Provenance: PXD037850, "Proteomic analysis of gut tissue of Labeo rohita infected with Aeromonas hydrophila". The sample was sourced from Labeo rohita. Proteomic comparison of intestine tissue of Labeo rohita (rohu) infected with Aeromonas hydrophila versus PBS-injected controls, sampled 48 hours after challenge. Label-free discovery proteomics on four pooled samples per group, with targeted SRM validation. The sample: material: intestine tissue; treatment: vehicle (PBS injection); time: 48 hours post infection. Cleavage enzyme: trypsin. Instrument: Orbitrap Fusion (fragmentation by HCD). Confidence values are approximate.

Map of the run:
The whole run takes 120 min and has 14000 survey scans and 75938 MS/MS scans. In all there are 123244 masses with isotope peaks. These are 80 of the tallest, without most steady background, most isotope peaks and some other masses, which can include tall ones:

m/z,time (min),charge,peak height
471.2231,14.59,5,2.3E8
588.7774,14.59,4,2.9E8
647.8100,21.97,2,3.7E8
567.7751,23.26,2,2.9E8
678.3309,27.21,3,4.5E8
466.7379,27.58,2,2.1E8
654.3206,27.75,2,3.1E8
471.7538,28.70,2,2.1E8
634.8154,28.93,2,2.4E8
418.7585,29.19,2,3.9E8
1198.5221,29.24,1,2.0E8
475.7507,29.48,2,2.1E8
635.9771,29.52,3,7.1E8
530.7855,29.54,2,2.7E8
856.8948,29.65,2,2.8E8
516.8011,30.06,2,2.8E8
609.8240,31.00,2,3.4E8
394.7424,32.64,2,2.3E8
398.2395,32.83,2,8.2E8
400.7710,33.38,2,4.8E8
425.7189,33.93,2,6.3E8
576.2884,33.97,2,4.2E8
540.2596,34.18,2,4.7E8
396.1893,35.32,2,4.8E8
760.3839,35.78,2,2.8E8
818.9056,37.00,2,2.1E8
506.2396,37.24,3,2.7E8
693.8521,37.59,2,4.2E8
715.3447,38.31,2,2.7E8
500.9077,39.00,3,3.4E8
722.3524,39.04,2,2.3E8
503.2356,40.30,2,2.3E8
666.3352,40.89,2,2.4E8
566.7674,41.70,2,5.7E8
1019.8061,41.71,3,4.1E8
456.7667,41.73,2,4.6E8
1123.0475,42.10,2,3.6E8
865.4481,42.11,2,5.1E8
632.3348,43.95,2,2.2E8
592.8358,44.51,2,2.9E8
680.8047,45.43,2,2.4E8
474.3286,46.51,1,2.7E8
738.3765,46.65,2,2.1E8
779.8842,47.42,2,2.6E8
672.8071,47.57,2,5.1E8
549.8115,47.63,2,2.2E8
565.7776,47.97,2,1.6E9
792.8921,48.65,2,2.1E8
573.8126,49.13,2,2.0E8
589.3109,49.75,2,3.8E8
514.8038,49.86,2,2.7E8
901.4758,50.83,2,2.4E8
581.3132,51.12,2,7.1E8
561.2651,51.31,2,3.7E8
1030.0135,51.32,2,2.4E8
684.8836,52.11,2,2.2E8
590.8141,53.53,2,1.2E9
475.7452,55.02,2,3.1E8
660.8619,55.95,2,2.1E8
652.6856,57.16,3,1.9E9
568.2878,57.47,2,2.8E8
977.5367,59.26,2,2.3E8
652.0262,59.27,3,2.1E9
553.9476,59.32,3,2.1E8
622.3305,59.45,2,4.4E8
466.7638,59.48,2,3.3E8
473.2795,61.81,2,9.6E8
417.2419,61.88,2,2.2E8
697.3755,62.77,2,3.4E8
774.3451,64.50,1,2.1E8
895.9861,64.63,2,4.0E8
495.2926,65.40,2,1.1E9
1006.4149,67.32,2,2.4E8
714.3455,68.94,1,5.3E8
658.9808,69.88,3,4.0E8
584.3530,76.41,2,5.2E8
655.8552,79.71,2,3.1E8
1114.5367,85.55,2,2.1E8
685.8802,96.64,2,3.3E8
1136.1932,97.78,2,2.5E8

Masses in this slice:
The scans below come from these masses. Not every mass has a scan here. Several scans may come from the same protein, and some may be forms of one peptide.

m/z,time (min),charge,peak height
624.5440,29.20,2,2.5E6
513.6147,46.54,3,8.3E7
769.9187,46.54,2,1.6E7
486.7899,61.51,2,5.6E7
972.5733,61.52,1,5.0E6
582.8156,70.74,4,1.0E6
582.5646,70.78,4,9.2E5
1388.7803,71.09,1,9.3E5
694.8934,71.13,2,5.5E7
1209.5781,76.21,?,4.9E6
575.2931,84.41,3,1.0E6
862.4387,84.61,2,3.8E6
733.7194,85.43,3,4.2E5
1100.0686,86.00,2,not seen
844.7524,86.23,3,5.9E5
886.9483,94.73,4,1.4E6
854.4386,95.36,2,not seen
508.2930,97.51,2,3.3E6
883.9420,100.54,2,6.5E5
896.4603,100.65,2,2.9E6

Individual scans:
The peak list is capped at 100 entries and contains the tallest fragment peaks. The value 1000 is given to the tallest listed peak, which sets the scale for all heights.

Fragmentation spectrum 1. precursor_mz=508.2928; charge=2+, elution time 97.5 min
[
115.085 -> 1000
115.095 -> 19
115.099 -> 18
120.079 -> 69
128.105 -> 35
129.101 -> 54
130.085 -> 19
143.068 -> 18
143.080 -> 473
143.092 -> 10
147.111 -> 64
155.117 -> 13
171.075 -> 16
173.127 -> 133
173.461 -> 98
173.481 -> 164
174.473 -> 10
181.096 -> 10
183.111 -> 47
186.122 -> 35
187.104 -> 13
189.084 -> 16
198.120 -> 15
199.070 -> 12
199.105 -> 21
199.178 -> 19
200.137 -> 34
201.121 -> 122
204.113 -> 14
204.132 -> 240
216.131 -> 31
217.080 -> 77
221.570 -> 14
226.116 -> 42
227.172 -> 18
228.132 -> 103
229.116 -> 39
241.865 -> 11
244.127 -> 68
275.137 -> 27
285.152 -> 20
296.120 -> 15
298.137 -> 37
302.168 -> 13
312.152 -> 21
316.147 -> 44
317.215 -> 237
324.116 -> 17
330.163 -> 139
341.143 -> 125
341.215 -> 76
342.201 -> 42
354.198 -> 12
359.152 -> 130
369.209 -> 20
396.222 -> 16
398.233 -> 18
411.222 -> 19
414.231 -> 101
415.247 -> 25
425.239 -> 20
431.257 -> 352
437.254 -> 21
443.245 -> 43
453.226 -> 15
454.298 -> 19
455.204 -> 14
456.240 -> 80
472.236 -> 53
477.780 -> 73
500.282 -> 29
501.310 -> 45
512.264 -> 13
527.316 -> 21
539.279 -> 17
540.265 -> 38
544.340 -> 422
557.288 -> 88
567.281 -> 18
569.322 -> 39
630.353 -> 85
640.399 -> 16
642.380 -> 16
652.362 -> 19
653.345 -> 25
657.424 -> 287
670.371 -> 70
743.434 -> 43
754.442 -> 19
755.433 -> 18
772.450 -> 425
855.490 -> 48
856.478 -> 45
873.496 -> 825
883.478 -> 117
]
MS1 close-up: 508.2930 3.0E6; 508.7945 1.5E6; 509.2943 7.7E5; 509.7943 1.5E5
Ion assignments: y1 = 147.11, y2 = 204.13, y3 = 317.22, y4 = 431.26, y4^2+ = 216.13, y5 = 544.34, y6 = 657.42, y7 = 772.45, y8 = 873.50, y8^2+ = 437.25, b1 = 143.08, b2 = 244.13, b3 = 359.15, b4 = 472.24, y1-H2O = 129.10, y1-NH3 = 130.09, y2-H2O = 186.12, y2-NH3 = 187.10, y4-NH3 = 414.23, y5-NH3 = 527.32, y6-NH3 = 640.40, y7-H2O = 754.44, y8-H2O = 855.49, b2-H2O = 226.12, b3-H2O = 341.14, a1 = 115.09, internal TD-CO = 189.08, internal TD-H2O = 199.07, internal LL-CO = 199.18, internal LN-CO = 200.14, internal DL-CO = 201.12, internal TD = 217.08, internal LL = 227.17, internal LN = 228.13, internal DL = 229.12, internal NLG = 285.15, internal TDL-H2O = 312.15, internal TDL = 330.16, internal LLN = 341.22, internal DLL = 342.20, internal TDLL = 443.25, internal LLNL = 454.30, internal DLLN = 456.24
Sequence: (carb)-VTDLLNLGK
Probability: 0.80
Could also be: none found
From: Collagen alpha-3(VI) chain-like protein (ROHU_018803, A0A498NB91), if the peptide is right

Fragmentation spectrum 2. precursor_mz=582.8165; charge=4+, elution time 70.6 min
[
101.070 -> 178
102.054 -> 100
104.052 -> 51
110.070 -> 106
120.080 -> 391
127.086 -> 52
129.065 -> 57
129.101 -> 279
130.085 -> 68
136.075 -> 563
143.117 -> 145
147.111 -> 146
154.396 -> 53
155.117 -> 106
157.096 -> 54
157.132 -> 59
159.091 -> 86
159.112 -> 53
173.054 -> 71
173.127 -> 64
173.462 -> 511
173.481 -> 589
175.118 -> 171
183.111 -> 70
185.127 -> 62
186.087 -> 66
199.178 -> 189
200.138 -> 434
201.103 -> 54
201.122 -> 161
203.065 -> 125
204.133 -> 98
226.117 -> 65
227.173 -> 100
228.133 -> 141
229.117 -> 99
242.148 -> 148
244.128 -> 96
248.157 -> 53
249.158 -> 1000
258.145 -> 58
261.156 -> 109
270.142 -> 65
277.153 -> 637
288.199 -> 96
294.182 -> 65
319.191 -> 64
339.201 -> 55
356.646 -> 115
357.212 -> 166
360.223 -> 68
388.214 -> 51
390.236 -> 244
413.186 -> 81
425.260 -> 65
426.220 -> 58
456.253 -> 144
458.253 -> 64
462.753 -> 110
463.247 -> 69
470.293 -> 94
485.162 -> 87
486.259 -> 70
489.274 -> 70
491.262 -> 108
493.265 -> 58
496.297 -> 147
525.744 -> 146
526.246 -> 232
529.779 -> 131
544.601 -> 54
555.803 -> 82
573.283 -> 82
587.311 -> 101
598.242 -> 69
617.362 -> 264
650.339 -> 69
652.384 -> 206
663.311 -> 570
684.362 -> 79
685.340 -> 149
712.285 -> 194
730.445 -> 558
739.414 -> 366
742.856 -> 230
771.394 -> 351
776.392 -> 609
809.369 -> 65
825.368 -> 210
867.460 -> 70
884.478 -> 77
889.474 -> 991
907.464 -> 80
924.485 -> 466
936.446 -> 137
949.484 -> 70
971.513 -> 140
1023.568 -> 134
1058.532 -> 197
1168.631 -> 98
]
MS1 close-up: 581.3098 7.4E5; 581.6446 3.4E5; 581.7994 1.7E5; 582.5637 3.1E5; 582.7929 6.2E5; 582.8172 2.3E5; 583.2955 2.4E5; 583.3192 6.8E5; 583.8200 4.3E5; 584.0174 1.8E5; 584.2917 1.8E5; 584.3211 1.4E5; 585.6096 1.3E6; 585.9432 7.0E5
Ion assignments: y1 = 175.12, y2 = 288.20, y3 = 425.26, y4 = 496.30, y6 = 652.38, y7 = 739.41, y9 = 924.49, y9^2+ = 462.75, y10 = 1023.57, y11^2+ = 555.80, y14^2+ = 685.34, y15^2+ = 742.86, b2 = 244.13, b3 = 357.21, b4 = 470.29, b5 = 617.36, b6 = 730.45, y9-NH3 = 907.46, b2-H2O = 226.12, b3-H2O = 339.20, internal GVA = 228.13, immonium Q = 101.07, immonium H = 110.07, immonium F = 120.08
Sequence: KDIIFLIDGSDSVGQSGVAHIR as its M+1 isotope
Probability: 0.99
Could also be: none found
From: Collagen alpha-3(VI) chain-like protein (ROHU_018803, A0A498NB91)

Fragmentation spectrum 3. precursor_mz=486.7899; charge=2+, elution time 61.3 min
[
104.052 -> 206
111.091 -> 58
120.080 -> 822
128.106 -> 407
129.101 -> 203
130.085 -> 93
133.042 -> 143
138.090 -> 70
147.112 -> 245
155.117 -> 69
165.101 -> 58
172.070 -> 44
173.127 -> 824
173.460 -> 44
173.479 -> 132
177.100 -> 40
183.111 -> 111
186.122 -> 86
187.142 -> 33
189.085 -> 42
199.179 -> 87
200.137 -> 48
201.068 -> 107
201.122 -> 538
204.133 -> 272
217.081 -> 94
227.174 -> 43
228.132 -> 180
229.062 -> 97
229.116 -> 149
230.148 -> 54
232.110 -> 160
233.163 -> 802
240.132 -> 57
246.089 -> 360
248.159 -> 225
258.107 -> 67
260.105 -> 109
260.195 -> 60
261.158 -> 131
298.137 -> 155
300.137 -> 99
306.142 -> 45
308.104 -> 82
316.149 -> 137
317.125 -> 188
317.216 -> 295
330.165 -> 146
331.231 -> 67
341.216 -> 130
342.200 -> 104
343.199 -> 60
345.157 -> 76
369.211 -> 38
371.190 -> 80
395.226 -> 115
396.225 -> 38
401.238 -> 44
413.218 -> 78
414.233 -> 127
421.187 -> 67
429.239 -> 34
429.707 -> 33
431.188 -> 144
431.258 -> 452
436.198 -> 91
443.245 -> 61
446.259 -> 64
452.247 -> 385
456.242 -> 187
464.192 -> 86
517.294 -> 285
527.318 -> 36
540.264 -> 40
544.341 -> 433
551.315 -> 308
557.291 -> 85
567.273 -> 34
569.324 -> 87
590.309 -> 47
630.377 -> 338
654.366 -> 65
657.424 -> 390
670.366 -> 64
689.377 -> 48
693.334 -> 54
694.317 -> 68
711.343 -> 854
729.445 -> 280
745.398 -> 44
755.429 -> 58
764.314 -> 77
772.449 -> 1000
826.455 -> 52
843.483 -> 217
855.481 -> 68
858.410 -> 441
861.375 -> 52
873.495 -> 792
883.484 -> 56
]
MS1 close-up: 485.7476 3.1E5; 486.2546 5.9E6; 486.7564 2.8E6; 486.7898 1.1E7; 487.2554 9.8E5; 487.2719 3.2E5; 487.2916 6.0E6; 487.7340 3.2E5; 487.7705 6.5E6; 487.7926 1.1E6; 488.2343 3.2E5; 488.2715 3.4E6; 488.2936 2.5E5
Ion assignments: y1 = 147.11, y2 = 204.13, y3 = 317.22, y4 = 431.26, y5 = 544.34, y6 = 657.42, y7 = 772.45, y8 = 873.50, b2 = 201.12, b3 = 316.15, b8 = 826.46, y1-H2O = 129.10, y1-NH3 = 130.09, y2-H2O = 186.12, y4-NH3 = 414.23, y5-NH3 = 527.32, y7-NH3 = 755.43, y8-H2O = 855.48, b2-H2O = 183.11, b3-H2O = 298.14, a2 = 173.13, internal TDL = 330.17, internal LLN = 341.22, internal DLL = 342.20, internal TDLL = 443.25, internal DLLN = 456.24
Sequence: VTDLLNLGK
Probability: 0.99
Could also be: none found
From: Collagen alpha-3(VI) chain-like protein (ROHU_018803, A0A498NB91)
Further peaks fit a co-eluting peptide: MNVLADALK, 2+, precursor 487.77. Ions: b2 = 246.09, y2 = 260.20, y3 = 331.23, b3 = 345.16, y4 = 446.26, y5 = 517.29, y6 = 630.38, y7 = 729.45, y8 = 843.48

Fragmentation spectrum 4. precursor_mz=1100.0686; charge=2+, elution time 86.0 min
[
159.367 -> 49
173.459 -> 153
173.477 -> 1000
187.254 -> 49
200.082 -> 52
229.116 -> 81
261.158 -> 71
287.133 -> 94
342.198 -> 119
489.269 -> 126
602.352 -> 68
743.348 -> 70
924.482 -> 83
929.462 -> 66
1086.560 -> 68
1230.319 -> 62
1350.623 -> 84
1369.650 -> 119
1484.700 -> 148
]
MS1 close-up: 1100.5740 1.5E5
Ion assignments: y9 = 924.48, y14 = 1369.65, y15 = 1484.70, y18^2+ = 929.46, b2 = 229.12, b3 = 342.20, b4 = 489.27, b5 = 602.35
Sequence: DIIFLIDGSDSVGQSGVAHIR
Probability: 0.90
Could also be: none found
From: Collagen alpha-3(VI) chain-like protein (ROHU_018803, A0A498NB91)

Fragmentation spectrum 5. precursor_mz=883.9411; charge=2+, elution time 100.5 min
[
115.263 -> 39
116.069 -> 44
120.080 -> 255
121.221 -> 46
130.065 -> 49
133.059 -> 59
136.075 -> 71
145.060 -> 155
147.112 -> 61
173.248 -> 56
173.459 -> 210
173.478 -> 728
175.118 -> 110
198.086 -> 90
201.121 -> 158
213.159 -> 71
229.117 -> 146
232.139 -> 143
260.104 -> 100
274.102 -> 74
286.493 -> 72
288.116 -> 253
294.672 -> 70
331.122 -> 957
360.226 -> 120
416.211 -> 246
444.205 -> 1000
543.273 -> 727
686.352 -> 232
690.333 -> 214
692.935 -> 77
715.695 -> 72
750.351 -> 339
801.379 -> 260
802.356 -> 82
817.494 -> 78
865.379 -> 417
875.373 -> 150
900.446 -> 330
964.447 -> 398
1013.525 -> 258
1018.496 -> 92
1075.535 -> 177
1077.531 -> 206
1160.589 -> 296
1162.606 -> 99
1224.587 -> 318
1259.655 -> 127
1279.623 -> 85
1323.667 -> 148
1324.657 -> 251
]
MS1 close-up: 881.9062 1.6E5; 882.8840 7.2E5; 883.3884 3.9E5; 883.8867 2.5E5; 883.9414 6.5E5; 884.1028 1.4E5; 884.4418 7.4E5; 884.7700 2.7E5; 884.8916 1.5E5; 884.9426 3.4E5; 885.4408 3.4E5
Ion assignments: y1 = 175.12, y2 = 232.14, y7 = 750.35, y8 = 865.38, y9 = 964.45, y10 = 1077.53, y11 = 1224.59, y12 = 1323.67, b1 = 145.06, b3 = 331.12, b4 = 444.21, b5 = 543.27, y7-CH4SO = 686.35, y8-CH4SO = 801.38, y9-CH4SO = 900.45, y10-CH4SO = 1013.53, y11-CH4SO = 1160.59, b2-H2O = 198.09, a4 = 416.21, internal DI-CO = 201.12, internal IV = 213.16, internal DI = 229.12, internal IVF = 360.23, immonium F = 120.08
Sequence: (carb)-TADIVFLVDGSM(ox)NLGR
Probability: 0.90
Could also be: none found
From: Collagen alpha-3(VI) chain-like protein (ROHU_018803, A0A498NB91)

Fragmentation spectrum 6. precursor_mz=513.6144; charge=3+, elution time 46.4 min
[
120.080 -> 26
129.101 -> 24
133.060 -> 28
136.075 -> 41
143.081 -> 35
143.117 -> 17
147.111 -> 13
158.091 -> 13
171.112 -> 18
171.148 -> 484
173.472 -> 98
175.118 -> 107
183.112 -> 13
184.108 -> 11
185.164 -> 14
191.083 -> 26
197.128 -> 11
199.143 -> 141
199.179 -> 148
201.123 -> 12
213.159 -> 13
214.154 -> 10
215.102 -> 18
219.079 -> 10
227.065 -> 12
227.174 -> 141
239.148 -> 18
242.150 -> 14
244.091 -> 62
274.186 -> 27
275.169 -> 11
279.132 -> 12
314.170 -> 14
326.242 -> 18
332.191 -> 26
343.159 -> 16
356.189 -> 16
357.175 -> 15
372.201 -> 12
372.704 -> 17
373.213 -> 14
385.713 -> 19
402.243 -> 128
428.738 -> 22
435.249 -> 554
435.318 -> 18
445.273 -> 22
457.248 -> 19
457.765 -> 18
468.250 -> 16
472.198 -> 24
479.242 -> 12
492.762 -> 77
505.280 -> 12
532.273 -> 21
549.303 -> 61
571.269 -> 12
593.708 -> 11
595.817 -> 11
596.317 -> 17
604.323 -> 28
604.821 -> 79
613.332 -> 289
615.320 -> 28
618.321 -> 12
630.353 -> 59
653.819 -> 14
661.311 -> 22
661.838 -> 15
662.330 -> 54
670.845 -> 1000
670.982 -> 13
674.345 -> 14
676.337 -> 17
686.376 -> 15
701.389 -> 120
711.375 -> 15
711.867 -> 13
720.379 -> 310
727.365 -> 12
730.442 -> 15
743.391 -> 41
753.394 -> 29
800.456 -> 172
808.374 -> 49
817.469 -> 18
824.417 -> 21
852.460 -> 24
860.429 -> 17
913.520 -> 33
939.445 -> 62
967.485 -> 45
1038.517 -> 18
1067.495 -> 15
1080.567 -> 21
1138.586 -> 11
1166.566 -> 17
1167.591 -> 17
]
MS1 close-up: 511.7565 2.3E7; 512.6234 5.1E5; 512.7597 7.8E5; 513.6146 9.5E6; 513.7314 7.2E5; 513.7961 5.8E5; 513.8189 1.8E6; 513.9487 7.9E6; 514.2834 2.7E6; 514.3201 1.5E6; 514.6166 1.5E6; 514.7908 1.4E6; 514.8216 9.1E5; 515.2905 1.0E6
Ion assignments: y1 = 175.12, y2 = 274.19, y3 = 402.24, y6^2+ = 385.71, y7^2+ = 435.25, y8^2+ = 492.76, y9^2+ = 549.30, y10^2+ = 613.33, y11^2+ = 670.85, y12^2+ = 720.38, b2 = 199.14, b3 = 314.17, y1-NH3 = 158.09, y5-H2O = 596.32, y6-NH3 = 753.39, y7-NH3 = 852.46, y8-NH3 = 967.49, y9-NH3 = 1080.57, y10-H2O^2+ = 604.32, y10-NH3^2+ = 604.82, y11-H2O^2+ = 661.84, y11-NH3^2+ = 662.33, y12-H2O^2+ = 711.38, y12-NH3^2+ = 711.87, b12-NH3^2+ = 674.35, a2 = 171.15, internal QL-CO = 214.15, internal VD = 215.10, internal QL = 242.15, internal DQ = 244.09, internal VDQ = 343.16, internal DQL = 357.18, internal DVRP = 468.25, internal DQLD = 472.20
Sequence: VVDQLDVRPDQVR
Probability: 0.99
Could also be: none found
From: Collagen alpha-3(VI) chain-like protein (ROHU_018803, A0A498NB91)
Further peaks fit a co-eluting peptide: ILVAGQIGAGK, 2+, precursor 513.82. Ions: y1 = 147.11, b2 = 227.17, y3 = 275.17, b3 = 326.24, y4 = 332.19, y5 = 445.27, y7 = 630.35, y8 = 701.39, y9 = 800.46

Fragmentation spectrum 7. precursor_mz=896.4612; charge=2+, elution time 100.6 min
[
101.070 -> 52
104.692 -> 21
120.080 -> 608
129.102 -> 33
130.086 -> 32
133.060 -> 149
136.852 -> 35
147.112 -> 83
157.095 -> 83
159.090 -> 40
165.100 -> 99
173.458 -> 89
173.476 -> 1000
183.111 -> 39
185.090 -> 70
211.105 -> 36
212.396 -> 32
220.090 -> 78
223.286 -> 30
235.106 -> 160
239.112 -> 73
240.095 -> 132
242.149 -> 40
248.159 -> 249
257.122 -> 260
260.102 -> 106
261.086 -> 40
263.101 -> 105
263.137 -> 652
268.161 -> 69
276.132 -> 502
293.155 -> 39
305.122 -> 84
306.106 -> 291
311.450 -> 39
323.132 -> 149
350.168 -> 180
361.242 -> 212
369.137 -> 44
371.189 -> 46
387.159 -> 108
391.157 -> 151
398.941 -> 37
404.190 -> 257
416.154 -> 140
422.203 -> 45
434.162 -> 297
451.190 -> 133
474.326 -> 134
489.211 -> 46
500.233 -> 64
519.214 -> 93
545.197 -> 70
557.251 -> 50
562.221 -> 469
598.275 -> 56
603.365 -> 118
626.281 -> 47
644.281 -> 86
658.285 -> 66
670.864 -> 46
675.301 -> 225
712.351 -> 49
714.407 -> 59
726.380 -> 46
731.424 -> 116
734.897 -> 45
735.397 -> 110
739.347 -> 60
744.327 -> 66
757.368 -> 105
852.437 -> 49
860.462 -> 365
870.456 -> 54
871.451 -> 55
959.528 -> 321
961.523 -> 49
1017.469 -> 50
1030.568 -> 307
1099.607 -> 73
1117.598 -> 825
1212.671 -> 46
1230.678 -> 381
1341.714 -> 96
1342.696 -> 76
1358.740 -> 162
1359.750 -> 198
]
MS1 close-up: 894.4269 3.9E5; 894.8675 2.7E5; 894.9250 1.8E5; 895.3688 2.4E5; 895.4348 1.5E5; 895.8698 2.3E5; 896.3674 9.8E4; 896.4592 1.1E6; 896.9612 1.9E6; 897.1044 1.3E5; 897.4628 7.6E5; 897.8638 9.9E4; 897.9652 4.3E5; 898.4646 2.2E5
Ion assignments: y1 = 147.11, y2 = 248.16, y3 = 361.24, y4 = 474.33, y5 = 603.37, y6 = 731.42, y7 = 860.46, y8 = 959.53, y9 = 1030.57, y10 = 1117.60, y11 = 1230.68, y12 = 1358.74, b2 = 306.11, b3 = 434.16, b4 = 562.22, b5 = 675.30, y1-H2O = 129.10, y1-NH3 = 130.09, y11-H2O = 1212.67, y12-NH3 = 1341.71, y12-H2O^2+ = 670.86, y13-H2O^2+ = 734.90, y13-NH3^2+ = 735.40, b3-H2O = 416.15, b4-NH3 = 545.20, b6-H2O = 744.33, internal QL = 242.15, internal QQ = 257.12, internal FQ = 276.13, internal QEL = 371.19, internal FQQ = 404.19, internal EQEL = 500.23, immonium Q = 101.07, immonium F = 120.08, y12 isotope = 1359.75
Sequence: (carb)-DFQQLSAVEQELLTK
Probability: 0.55
Could also be: none found
From: Collagen alpha-3(VI) chain-like protein (ROHU_018803, A0A498NB91), if the peptide is right

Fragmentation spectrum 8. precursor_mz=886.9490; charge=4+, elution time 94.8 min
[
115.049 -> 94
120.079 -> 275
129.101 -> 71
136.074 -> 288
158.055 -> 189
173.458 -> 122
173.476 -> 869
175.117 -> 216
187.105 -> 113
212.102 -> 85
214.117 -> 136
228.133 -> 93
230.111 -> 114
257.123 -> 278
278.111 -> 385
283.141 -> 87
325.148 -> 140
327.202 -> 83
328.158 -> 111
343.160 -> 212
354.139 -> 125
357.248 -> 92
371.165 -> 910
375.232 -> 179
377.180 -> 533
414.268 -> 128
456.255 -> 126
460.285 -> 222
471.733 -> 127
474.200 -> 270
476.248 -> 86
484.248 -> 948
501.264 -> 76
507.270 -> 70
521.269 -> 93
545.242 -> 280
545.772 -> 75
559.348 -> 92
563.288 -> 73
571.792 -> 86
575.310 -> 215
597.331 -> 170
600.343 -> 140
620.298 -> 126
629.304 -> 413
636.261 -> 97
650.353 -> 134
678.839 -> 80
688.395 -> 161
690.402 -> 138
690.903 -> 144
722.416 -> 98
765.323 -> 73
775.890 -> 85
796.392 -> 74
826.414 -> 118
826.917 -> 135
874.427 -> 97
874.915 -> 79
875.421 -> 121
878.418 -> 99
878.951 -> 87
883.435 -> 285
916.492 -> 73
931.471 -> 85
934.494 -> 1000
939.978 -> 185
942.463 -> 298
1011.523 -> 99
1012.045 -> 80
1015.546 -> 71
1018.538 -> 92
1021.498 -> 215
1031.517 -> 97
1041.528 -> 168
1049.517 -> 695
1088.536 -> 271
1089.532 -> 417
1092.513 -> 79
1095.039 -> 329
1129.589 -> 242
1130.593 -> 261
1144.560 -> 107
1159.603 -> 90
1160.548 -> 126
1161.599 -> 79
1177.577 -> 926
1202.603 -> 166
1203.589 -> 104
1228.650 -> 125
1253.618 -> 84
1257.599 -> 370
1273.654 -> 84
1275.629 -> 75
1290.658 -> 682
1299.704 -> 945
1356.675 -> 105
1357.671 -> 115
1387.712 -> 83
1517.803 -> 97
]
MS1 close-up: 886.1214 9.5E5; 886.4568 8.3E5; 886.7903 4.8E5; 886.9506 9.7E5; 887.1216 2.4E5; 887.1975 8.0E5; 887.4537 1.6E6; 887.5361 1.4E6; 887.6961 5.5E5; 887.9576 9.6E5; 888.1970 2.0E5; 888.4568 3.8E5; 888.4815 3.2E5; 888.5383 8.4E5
Ion assignments: y1 = 175.12, y4 = 460.29, y5 = 575.31, y6 = 688.40, y8 = 916.49, y9 = 1031.52, y11 = 1273.65, y12 = 1387.71, y13^2+ = 775.89, y14^2+ = 826.41, y15^2+ = 883.44, y16^2+ = 939.98, y17^2+ = 1021.50, y18^2+ = 1095.04, y19^2+ = 1144.56, b9 = 942.46, b9^2+ = 471.73, b10 = 1041.53, b10^2+ = 521.27, b11^2+ = 571.79, b12 = 1257.60, b12^2+ = 629.30, b13 = 1356.68, b13^2+ = 678.84, y9-H2O^2+ = 507.27, y15-H2O^2+ = 874.43, y15-NH3^2+ = 874.92, y16-NH3^2+ = 931.47, b12-H2O^2+ = 620.30, immonium F = 120.08, immonium Y = 136.07, y14^2+ isotope = 826.92, y15-NH3^2+ isotope = 875.42, b13 isotope = 1357.67
Sequence: IGLAHYATDVTDVFYLNTYNNKDDIIDAITR
Probability: 0.99
Could also be: none found
From: Collagen alpha-3(VI) chain-like protein (ROHU_018803, A0A498NB91)

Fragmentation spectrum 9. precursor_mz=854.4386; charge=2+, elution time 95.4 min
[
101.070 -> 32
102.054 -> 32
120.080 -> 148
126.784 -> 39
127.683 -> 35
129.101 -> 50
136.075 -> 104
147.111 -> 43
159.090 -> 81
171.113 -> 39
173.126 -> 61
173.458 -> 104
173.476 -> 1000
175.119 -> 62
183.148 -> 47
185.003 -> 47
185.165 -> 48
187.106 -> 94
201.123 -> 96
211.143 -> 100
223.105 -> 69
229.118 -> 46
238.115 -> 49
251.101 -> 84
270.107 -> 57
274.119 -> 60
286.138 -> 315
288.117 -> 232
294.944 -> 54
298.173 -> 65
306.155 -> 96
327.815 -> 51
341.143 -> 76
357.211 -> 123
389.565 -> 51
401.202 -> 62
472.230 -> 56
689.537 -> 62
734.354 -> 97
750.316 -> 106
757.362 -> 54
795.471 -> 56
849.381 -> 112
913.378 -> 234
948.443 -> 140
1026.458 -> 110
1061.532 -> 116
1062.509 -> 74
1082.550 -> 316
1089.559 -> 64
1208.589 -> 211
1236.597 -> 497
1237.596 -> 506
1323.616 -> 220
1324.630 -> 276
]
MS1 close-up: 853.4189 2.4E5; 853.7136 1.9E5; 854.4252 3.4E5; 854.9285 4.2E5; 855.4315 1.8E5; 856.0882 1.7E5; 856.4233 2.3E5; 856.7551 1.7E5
Ion assignments: y1 = 175.12, y7 = 734.35, y8 = 849.38, y9 = 948.44, y10 = 1061.53, y11 = 1208.59, b3 = 288.12, b4 = 401.20, b3-H2O = 270.11, immonium F = 120.08
Sequence: TADIVFLVDGSMNLGR
Probability: 0.99
Could also be: none found
From: Collagen alpha-3(VI) chain-like protein (ROHU_018803, A0A498NB91)

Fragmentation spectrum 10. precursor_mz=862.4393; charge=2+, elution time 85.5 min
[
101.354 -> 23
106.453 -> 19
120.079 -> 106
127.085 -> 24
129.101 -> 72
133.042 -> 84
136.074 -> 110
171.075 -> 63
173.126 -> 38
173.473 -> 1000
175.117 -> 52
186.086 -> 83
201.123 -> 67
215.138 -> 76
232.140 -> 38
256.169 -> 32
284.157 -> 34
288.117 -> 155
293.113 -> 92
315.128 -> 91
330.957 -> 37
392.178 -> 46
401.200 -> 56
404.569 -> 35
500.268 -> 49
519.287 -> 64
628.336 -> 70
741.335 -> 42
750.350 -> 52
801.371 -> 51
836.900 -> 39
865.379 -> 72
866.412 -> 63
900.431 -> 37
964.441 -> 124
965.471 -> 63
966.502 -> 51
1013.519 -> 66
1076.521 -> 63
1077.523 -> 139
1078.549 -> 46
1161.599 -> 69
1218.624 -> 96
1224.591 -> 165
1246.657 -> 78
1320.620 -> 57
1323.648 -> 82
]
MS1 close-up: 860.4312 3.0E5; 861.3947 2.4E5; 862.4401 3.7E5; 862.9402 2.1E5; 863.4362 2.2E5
Compared with scan 9, this peptide measures about 16.00 Da heavier. Recurring here: that scan's b3, b4 and y1. Shifted by that mass: scan 9's y7 to 750.35, y8 to 865.38, y9 to 964.44, y10 to 1077.52, y11 to 1224.59.
Ion assignments: y1 = 175.12, y2 = 232.14, y7 = 750.35, y8 = 865.38, y9 = 964.44, y10 = 1077.52, y11 = 1224.59, y12 = 1323.65, b3 = 288.12, b4 = 401.20, b5 = 500.27, b10-H2O = 1013.52, immonium F = 120.08
Sequence: TADIVFLVDGSM(ox)NLGR
Probability: 0.99
Could also be: none found
From: Collagen alpha-3(VI) chain-like protein (ROHU_018803, A0A498NB91)

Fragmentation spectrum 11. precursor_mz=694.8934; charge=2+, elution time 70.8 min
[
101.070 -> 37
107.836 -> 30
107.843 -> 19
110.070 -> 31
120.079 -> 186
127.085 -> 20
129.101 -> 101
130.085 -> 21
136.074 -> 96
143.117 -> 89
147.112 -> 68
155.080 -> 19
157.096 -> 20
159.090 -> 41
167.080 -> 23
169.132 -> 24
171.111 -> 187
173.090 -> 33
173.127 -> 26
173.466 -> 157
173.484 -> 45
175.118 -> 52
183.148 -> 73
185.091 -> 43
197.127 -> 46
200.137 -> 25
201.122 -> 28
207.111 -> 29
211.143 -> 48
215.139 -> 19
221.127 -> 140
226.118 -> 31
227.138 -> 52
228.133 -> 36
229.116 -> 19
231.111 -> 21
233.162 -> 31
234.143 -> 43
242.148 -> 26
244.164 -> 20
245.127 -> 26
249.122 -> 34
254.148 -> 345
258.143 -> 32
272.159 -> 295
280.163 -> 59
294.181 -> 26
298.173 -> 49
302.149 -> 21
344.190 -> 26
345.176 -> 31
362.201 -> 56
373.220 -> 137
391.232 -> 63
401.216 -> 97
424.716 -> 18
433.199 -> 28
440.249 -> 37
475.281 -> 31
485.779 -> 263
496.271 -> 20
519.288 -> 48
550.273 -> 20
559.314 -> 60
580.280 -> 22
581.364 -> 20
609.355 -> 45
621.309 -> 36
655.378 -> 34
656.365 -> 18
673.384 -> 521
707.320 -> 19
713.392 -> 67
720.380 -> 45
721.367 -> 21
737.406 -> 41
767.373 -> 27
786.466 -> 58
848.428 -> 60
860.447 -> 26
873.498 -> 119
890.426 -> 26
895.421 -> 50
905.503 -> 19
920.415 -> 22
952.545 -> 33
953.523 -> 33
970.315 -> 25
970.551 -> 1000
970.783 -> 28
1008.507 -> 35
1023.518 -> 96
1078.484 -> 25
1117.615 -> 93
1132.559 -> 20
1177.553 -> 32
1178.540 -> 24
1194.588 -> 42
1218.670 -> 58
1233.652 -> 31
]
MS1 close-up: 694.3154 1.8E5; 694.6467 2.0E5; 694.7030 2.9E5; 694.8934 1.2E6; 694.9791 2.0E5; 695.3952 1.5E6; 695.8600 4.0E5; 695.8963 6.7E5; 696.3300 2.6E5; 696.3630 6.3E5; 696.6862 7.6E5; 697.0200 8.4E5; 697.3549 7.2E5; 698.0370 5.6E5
Ion assignments: y1 = 147.11, y2 = 234.14, y3 = 362.20, y4 = 475.28, y6 = 673.38, y7 = 786.47, y8 = 873.50, y9 = 970.55, y9^2+ = 485.78, y10 = 1117.62, y10^2+ = 559.31, y11 = 1218.67, b2 = 171.11, b3 = 272.16, y1-H2O = 129.10, y1-NH3 = 130.09, y3-H2O = 344.19, y3-NH3 = 345.18, y6-H2O = 655.38, y9-H2O = 952.55, y9-NH3 = 953.52, b3-H2O = 254.15, b4-H2O = 401.22, a2 = 143.12, a3 = 244.16, internal AT-H2O = 155.08, internal PS-CO = 157.10, internal PS-H2O = 167.08, internal AT = 173.09, internal SL-CO = 173.13, internal LP-CO = 183.15, internal PS = 185.09, internal TI-H2O = 197.13, internal SL = 201.12, internal LP = 211.14, internal TI = 215.14, internal TF-CO = 221.13, internal TF-H2O = 231.11, internal IQ = 242.15, internal FP = 245.13, internal TF = 249.12, internal PSL-H2O = 280.16, internal PSL = 298.17, internal PTIQ = 440.25, internal PSLPT = 496.27, internal PSLPTI = 609.36, immonium Q = 101.07, immonium F = 120.08
Sequence: VATFPSLPTIQSK
Probability: 0.99
Could also be: none found
From: Collagen alpha-3(VI) chain-like protein (ROHU_018803, A0A498NB91)

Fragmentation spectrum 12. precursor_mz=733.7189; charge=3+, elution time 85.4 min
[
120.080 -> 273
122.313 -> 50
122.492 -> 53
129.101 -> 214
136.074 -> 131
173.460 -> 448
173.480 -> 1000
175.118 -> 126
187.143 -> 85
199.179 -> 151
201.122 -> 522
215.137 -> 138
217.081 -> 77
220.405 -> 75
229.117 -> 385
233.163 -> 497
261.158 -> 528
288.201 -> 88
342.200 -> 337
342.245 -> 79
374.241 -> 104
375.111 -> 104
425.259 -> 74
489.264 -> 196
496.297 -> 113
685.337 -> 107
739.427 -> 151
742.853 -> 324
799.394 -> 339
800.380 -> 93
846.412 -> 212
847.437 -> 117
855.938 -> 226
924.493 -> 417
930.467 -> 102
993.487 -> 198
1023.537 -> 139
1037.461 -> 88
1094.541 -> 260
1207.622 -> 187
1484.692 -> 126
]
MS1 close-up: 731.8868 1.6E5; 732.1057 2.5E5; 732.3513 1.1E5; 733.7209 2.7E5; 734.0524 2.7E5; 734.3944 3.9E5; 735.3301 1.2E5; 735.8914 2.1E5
Same neutral mass as scan 4, in a different charge state. The peaks in common include scan 4's b2, b3, b4, y9 and y15.
Ion assignments: y1 = 175.12, y2 = 288.20, y3 = 425.26, y4 = 496.30, y9 = 924.49, y14^2+ = 685.34, y15 = 1484.69, y15^2+ = 742.85, y16^2+ = 799.39, y17^2+ = 855.94, b2 = 229.12, b3 = 342.20, b4 = 489.26, y12-H2O = 1207.62, a2 = 201.12, internal IF-CO = 233.16, internal IF = 261.16, internal IIF = 374.24, internal DGSD = 375.11, immonium F = 120.08
Sequence: DIIFLIDGSDSVGQSGVAHIR
Probability: 0.99
Could also be: none found
From: Collagen alpha-3(VI) chain-like protein (ROHU_018803, A0A498NB91)

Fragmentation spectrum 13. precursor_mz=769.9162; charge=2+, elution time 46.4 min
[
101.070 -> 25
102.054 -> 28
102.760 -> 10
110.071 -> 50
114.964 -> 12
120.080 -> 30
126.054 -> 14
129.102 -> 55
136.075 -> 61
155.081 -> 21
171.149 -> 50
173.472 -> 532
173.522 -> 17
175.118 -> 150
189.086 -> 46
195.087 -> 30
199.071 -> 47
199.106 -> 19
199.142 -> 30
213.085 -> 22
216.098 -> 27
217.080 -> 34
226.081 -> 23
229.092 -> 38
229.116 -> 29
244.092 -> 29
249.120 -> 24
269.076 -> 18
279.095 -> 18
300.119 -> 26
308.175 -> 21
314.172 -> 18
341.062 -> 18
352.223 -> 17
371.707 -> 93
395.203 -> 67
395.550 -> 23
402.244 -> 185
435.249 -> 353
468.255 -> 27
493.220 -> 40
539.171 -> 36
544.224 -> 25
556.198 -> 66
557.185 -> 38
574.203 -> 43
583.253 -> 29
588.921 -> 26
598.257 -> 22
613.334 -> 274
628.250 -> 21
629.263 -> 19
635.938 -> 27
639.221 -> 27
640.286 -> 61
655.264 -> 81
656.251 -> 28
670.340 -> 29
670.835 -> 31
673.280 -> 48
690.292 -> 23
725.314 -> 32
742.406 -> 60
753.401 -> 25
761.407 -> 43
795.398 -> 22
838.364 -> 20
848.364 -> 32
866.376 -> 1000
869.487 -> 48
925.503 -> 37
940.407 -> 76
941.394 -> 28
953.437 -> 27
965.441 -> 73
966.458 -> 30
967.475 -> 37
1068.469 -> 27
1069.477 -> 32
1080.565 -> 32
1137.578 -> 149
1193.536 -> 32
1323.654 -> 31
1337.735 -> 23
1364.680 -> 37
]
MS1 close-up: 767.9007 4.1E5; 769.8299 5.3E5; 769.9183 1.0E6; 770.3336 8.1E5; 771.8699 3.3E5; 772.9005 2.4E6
Same neutral mass as scan 6, at another charge and at about the same time. Shared peaks include that scan's b2, b3, y1, y3, y7^2+ and y10^2+.
Ion assignments: y1 = 175.12, y3 = 402.24, y7 = 869.49, y7^2+ = 435.25, y10^2+ = 613.33, b2 = 199.14, b3 = 314.17, b6 = 670.34, b8 = 925.50, b10 = 1137.58, y6-NH3 = 753.40, y9-NH3 = 1080.57, y11-NH3 = 1323.65, a2 = 171.15, p-NH3^2+ = 761.41, internal DVRP = 468.26, immonium Q = 101.07
Sequence: VVDQLDVRPDQVR
Probability: 0.90
Could also be: none found
From: Collagen alpha-3(VI) chain-like protein (ROHU_018803, A0A498NB91)

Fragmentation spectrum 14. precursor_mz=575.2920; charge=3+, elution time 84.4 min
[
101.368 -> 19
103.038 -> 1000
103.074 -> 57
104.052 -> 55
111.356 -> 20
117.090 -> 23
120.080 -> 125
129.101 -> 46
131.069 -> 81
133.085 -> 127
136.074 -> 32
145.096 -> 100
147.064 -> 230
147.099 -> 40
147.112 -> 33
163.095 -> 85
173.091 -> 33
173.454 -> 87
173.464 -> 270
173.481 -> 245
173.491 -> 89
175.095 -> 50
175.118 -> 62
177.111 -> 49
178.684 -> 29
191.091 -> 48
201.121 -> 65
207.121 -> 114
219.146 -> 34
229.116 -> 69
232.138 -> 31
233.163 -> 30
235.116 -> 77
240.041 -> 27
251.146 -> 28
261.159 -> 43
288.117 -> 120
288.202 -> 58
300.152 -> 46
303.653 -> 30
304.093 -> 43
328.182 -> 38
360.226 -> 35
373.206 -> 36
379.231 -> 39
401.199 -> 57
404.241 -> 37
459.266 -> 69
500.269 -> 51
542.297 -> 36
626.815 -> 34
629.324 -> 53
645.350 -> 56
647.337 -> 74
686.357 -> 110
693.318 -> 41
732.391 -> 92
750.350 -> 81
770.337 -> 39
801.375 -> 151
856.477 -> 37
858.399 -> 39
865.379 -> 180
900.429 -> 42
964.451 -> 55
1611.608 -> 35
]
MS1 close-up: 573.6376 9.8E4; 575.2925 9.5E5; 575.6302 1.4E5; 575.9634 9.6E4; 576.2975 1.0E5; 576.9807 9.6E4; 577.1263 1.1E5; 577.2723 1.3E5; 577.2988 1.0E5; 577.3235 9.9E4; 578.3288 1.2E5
The same neutral mass as scan 10, in a different charge state. Shared peaks include that scan's b3, b4, b5, y1, y2, y7, y8 and y9.
Ion assignments: y1 = 175.12, y2 = 232.14, y4 = 459.27, y5^2+ = 303.65, y7 = 750.35, y8 = 865.38, y9 = 964.45, b2 = 173.09, b3 = 288.12, b4 = 401.20, b5 = 500.27, b6 = 647.34, y7-CH4SO = 686.36, y8-CH4SO = 801.38, b6-H2O = 629.32, a2 = 145.10, a4 = 373.21, internal ADI = 300.15, internal DIV = 328.18, internal IVF = 360.23, immonium M = 104.05, immonium F = 120.08
Sequence: TADIVFLVDGSM(ox)NLGR
Probability: 0.99
Could also be: none found
From: Collagen alpha-3(VI) chain-like protein (ROHU_018803, A0A498NB91)

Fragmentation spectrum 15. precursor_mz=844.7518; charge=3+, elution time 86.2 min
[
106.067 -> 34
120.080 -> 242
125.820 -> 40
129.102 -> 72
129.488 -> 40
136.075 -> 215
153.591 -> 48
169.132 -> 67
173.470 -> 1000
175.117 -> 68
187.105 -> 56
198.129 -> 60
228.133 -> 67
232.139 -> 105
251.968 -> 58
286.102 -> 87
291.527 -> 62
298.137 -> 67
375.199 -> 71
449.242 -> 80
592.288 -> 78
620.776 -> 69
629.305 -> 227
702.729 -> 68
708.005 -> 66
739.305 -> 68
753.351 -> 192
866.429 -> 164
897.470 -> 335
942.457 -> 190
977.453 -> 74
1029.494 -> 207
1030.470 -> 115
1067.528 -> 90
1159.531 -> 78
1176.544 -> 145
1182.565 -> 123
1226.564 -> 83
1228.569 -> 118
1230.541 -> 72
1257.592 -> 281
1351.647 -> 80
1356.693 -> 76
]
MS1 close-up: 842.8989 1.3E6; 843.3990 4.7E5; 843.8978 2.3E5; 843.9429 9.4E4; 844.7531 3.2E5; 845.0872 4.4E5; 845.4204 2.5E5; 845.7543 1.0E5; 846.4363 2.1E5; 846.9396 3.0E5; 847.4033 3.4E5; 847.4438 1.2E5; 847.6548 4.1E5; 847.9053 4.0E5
Against scan 8, this peptide measures about 1012.53 Da lighter. Recurring here: scan 8's b9, b12, b12^2+ and b13.
Ion assignments: y3 = 375.20, y6 = 753.35, y7 = 866.43, y8 = 1029.49, y9 = 1176.54, b9 = 942.46, b12 = 1257.59, b12^2+ = 629.31, b13 = 1356.69, y1-H2O = 129.10, y9-NH3 = 1159.53, immonium F = 120.08, immonium Y = 136.08
Sequence: IGLAHYATDVTDVFYLNTYNNK
Probability: 0.90
Could also be: none found
From: Collagen alpha-3(VI) chain-like protein (ROHU_018803, A0A498NB91)

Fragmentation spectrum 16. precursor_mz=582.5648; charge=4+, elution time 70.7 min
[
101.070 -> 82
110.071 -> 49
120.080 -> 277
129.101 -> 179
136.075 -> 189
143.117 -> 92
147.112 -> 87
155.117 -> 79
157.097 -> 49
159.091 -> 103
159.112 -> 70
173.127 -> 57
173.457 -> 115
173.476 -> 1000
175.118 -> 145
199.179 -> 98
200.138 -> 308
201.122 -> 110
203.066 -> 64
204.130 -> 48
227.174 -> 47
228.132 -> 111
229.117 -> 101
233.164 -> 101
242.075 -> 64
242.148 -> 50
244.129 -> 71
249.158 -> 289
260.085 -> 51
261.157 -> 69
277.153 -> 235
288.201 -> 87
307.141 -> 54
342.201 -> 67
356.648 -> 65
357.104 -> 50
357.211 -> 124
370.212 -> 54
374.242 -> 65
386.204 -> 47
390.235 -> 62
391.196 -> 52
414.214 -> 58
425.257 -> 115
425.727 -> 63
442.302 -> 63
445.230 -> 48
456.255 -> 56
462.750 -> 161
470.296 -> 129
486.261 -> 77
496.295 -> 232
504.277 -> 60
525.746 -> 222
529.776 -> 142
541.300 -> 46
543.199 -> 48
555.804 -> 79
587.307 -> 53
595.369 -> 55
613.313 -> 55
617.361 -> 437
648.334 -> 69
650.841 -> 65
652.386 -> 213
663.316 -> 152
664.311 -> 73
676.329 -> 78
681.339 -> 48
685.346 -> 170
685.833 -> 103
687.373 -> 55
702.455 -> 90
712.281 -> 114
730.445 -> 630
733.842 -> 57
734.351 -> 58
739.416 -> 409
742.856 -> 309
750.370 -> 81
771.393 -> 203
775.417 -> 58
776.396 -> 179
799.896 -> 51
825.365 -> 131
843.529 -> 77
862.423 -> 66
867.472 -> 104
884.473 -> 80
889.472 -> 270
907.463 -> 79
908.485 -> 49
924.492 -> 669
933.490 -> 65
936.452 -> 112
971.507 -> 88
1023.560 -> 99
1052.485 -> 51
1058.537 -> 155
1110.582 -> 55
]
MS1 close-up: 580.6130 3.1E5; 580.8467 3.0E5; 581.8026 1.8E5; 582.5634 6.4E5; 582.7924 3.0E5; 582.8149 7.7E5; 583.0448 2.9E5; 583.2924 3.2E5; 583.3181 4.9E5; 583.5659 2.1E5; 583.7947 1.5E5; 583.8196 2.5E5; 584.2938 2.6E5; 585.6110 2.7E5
Compared with scan 12, this peptide measures about 128.10 Da heavier. The peaks in common include that scan's y1, y2, y3, y4, y9, y14^2+ and y15^2+. Moved by the same mass: that scan's b2 to 357.21 (b3 here), b3 to 470.30 (b4 here), b4 to 617.36 (b5 here).
Ion assignments: y1 = 175.12, y2 = 288.20, y3 = 425.26, y4 = 496.30, y5 = 595.37, y6 = 652.39, y7 = 739.42, y7^2+ = 370.21, y8 = 867.47, y9 = 924.49, y9^2+ = 462.75, y10 = 1023.56, y11 = 1110.58, y11^2+ = 555.80, y12^2+ = 613.31, y14^2+ = 685.35, y15^2+ = 742.86, b2 = 244.13, b3 = 357.21, b4 = 470.30, b5 = 617.36, b6 = 730.45, b7 = 843.53, y8-NH3^2+ = 425.73, y9-NH3 = 907.46, y14-H2O^2+ = 676.33, y15-H2O^2+ = 733.84, a4 = 442.30, a6 = 702.46, internal VG-CO = 129.10, internal VG = 157.10, internal II-CO = 199.18, internal DI-CO = 201.12, internal SD = 203.07, internal II = 227.17, internal GVA = 228.13, internal DI = 229.12, internal IF-CO = 233.16, internal DGS-H2O = 242.08, internal DGS = 260.09, internal IF = 261.16, internal DII = 342.20, internal IIF = 374.24, immonium Q = 101.07, immonium H = 110.07, immonium F = 120.08
Sequence: KDIIFLIDGSDSVGQSGVAHIR
Probability: 0.99
Could also be: none found
From: Collagen alpha-3(VI) chain-like protein (ROHU_018803, A0A498NB91)

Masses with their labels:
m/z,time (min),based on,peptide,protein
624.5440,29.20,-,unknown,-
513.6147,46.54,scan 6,VVDQLDVRPDQVR,Collagen alpha-3(VI) chain-like protein (A0A498NB91)
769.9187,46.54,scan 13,VVDQLDVRPDQVR,Collagen alpha-3(VI) chain-like protein (A0A498NB91)
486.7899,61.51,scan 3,VTDLLNLGK,Collagen alpha-3(VI) chain-like protein (A0A498NB91)
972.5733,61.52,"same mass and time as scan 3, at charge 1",VTDLLNLGK,Collagen alpha-3(VI) chain-like protein (A0A498NB91)
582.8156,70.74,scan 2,KDIIFLIDGSDSVGQSGVAHIR as its M+1 isotope,Collagen alpha-3(VI) chain-like protein (A0A498NB91)
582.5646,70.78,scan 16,KDIIFLIDGSDSVGQSGVAHIR,Collagen alpha-3(VI) chain-like protein (A0A498NB91)
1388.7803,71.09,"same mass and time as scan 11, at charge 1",VATFPSLPTIQSK,Collagen alpha-3(VI) chain-like protein (A0A498NB91)
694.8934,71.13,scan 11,VATFPSLPTIQSK,Collagen alpha-3(VI) chain-like protein (A0A498NB91)
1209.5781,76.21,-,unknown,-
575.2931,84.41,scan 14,TADIVFLVDGSM(ox)NLGR,Collagen alpha-3(VI) chain-like protein (A0A498NB91)
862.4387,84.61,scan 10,TADIVFLVDGSM(ox)NLGR,Collagen alpha-3(VI) chain-like protein (A0A498NB91)
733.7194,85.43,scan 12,DIIFLIDGSDSVGQSGVAHIR,Collagen alpha-3(VI) chain-like protein (A0A498NB91)
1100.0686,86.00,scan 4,DIIFLIDGSDSVGQSGVAHIR,Collagen alpha-3(VI) chain-like protein (A0A498NB91)
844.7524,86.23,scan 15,IGLAHYATDVTDVFYLNTYNNK,Collagen alpha-3(VI) chain-like protein (A0A498NB91)
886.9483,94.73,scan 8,IGLAHYATDVTDVFYLNTYNNKDDIIDAITR,Collagen alpha-3(VI) chain-like protein (A0A498NB91)
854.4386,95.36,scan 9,TADIVFLVDGSMNLGR,Collagen alpha-3(VI) chain-like protein (A0A498NB91)
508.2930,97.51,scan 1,(carb)-VTDLLNLGK (uncertain),"Collagen alpha-3(VI) chain-like protein (A0A498NB91), if the peptide is right"
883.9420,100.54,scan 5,(carb)-TADIVFLVDGSM(ox)NLGR,Collagen alpha-3(VI) chain-like protein (A0A498NB91)
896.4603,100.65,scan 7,(carb)-DFQQLSAVEQELLTK (uncertain),"Collagen alpha-3(VI) chain-like protein (A0A498NB91), if the peptide is right"

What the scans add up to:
- Scans 2, 3, 4, 5, 6, 8, 9, 10, 11, 12, 13, 14, 15 and 16: 8 peptides of Collagen alpha-3(VI) chain-like protein (ROHU_018803, A0A498NB91). These scans cover residues 3333-3363, 3369-3381, 3412-3424, 3451-3466 and 3492-3522 of its 4941 residues. Scans 1 and 7 may belong here too.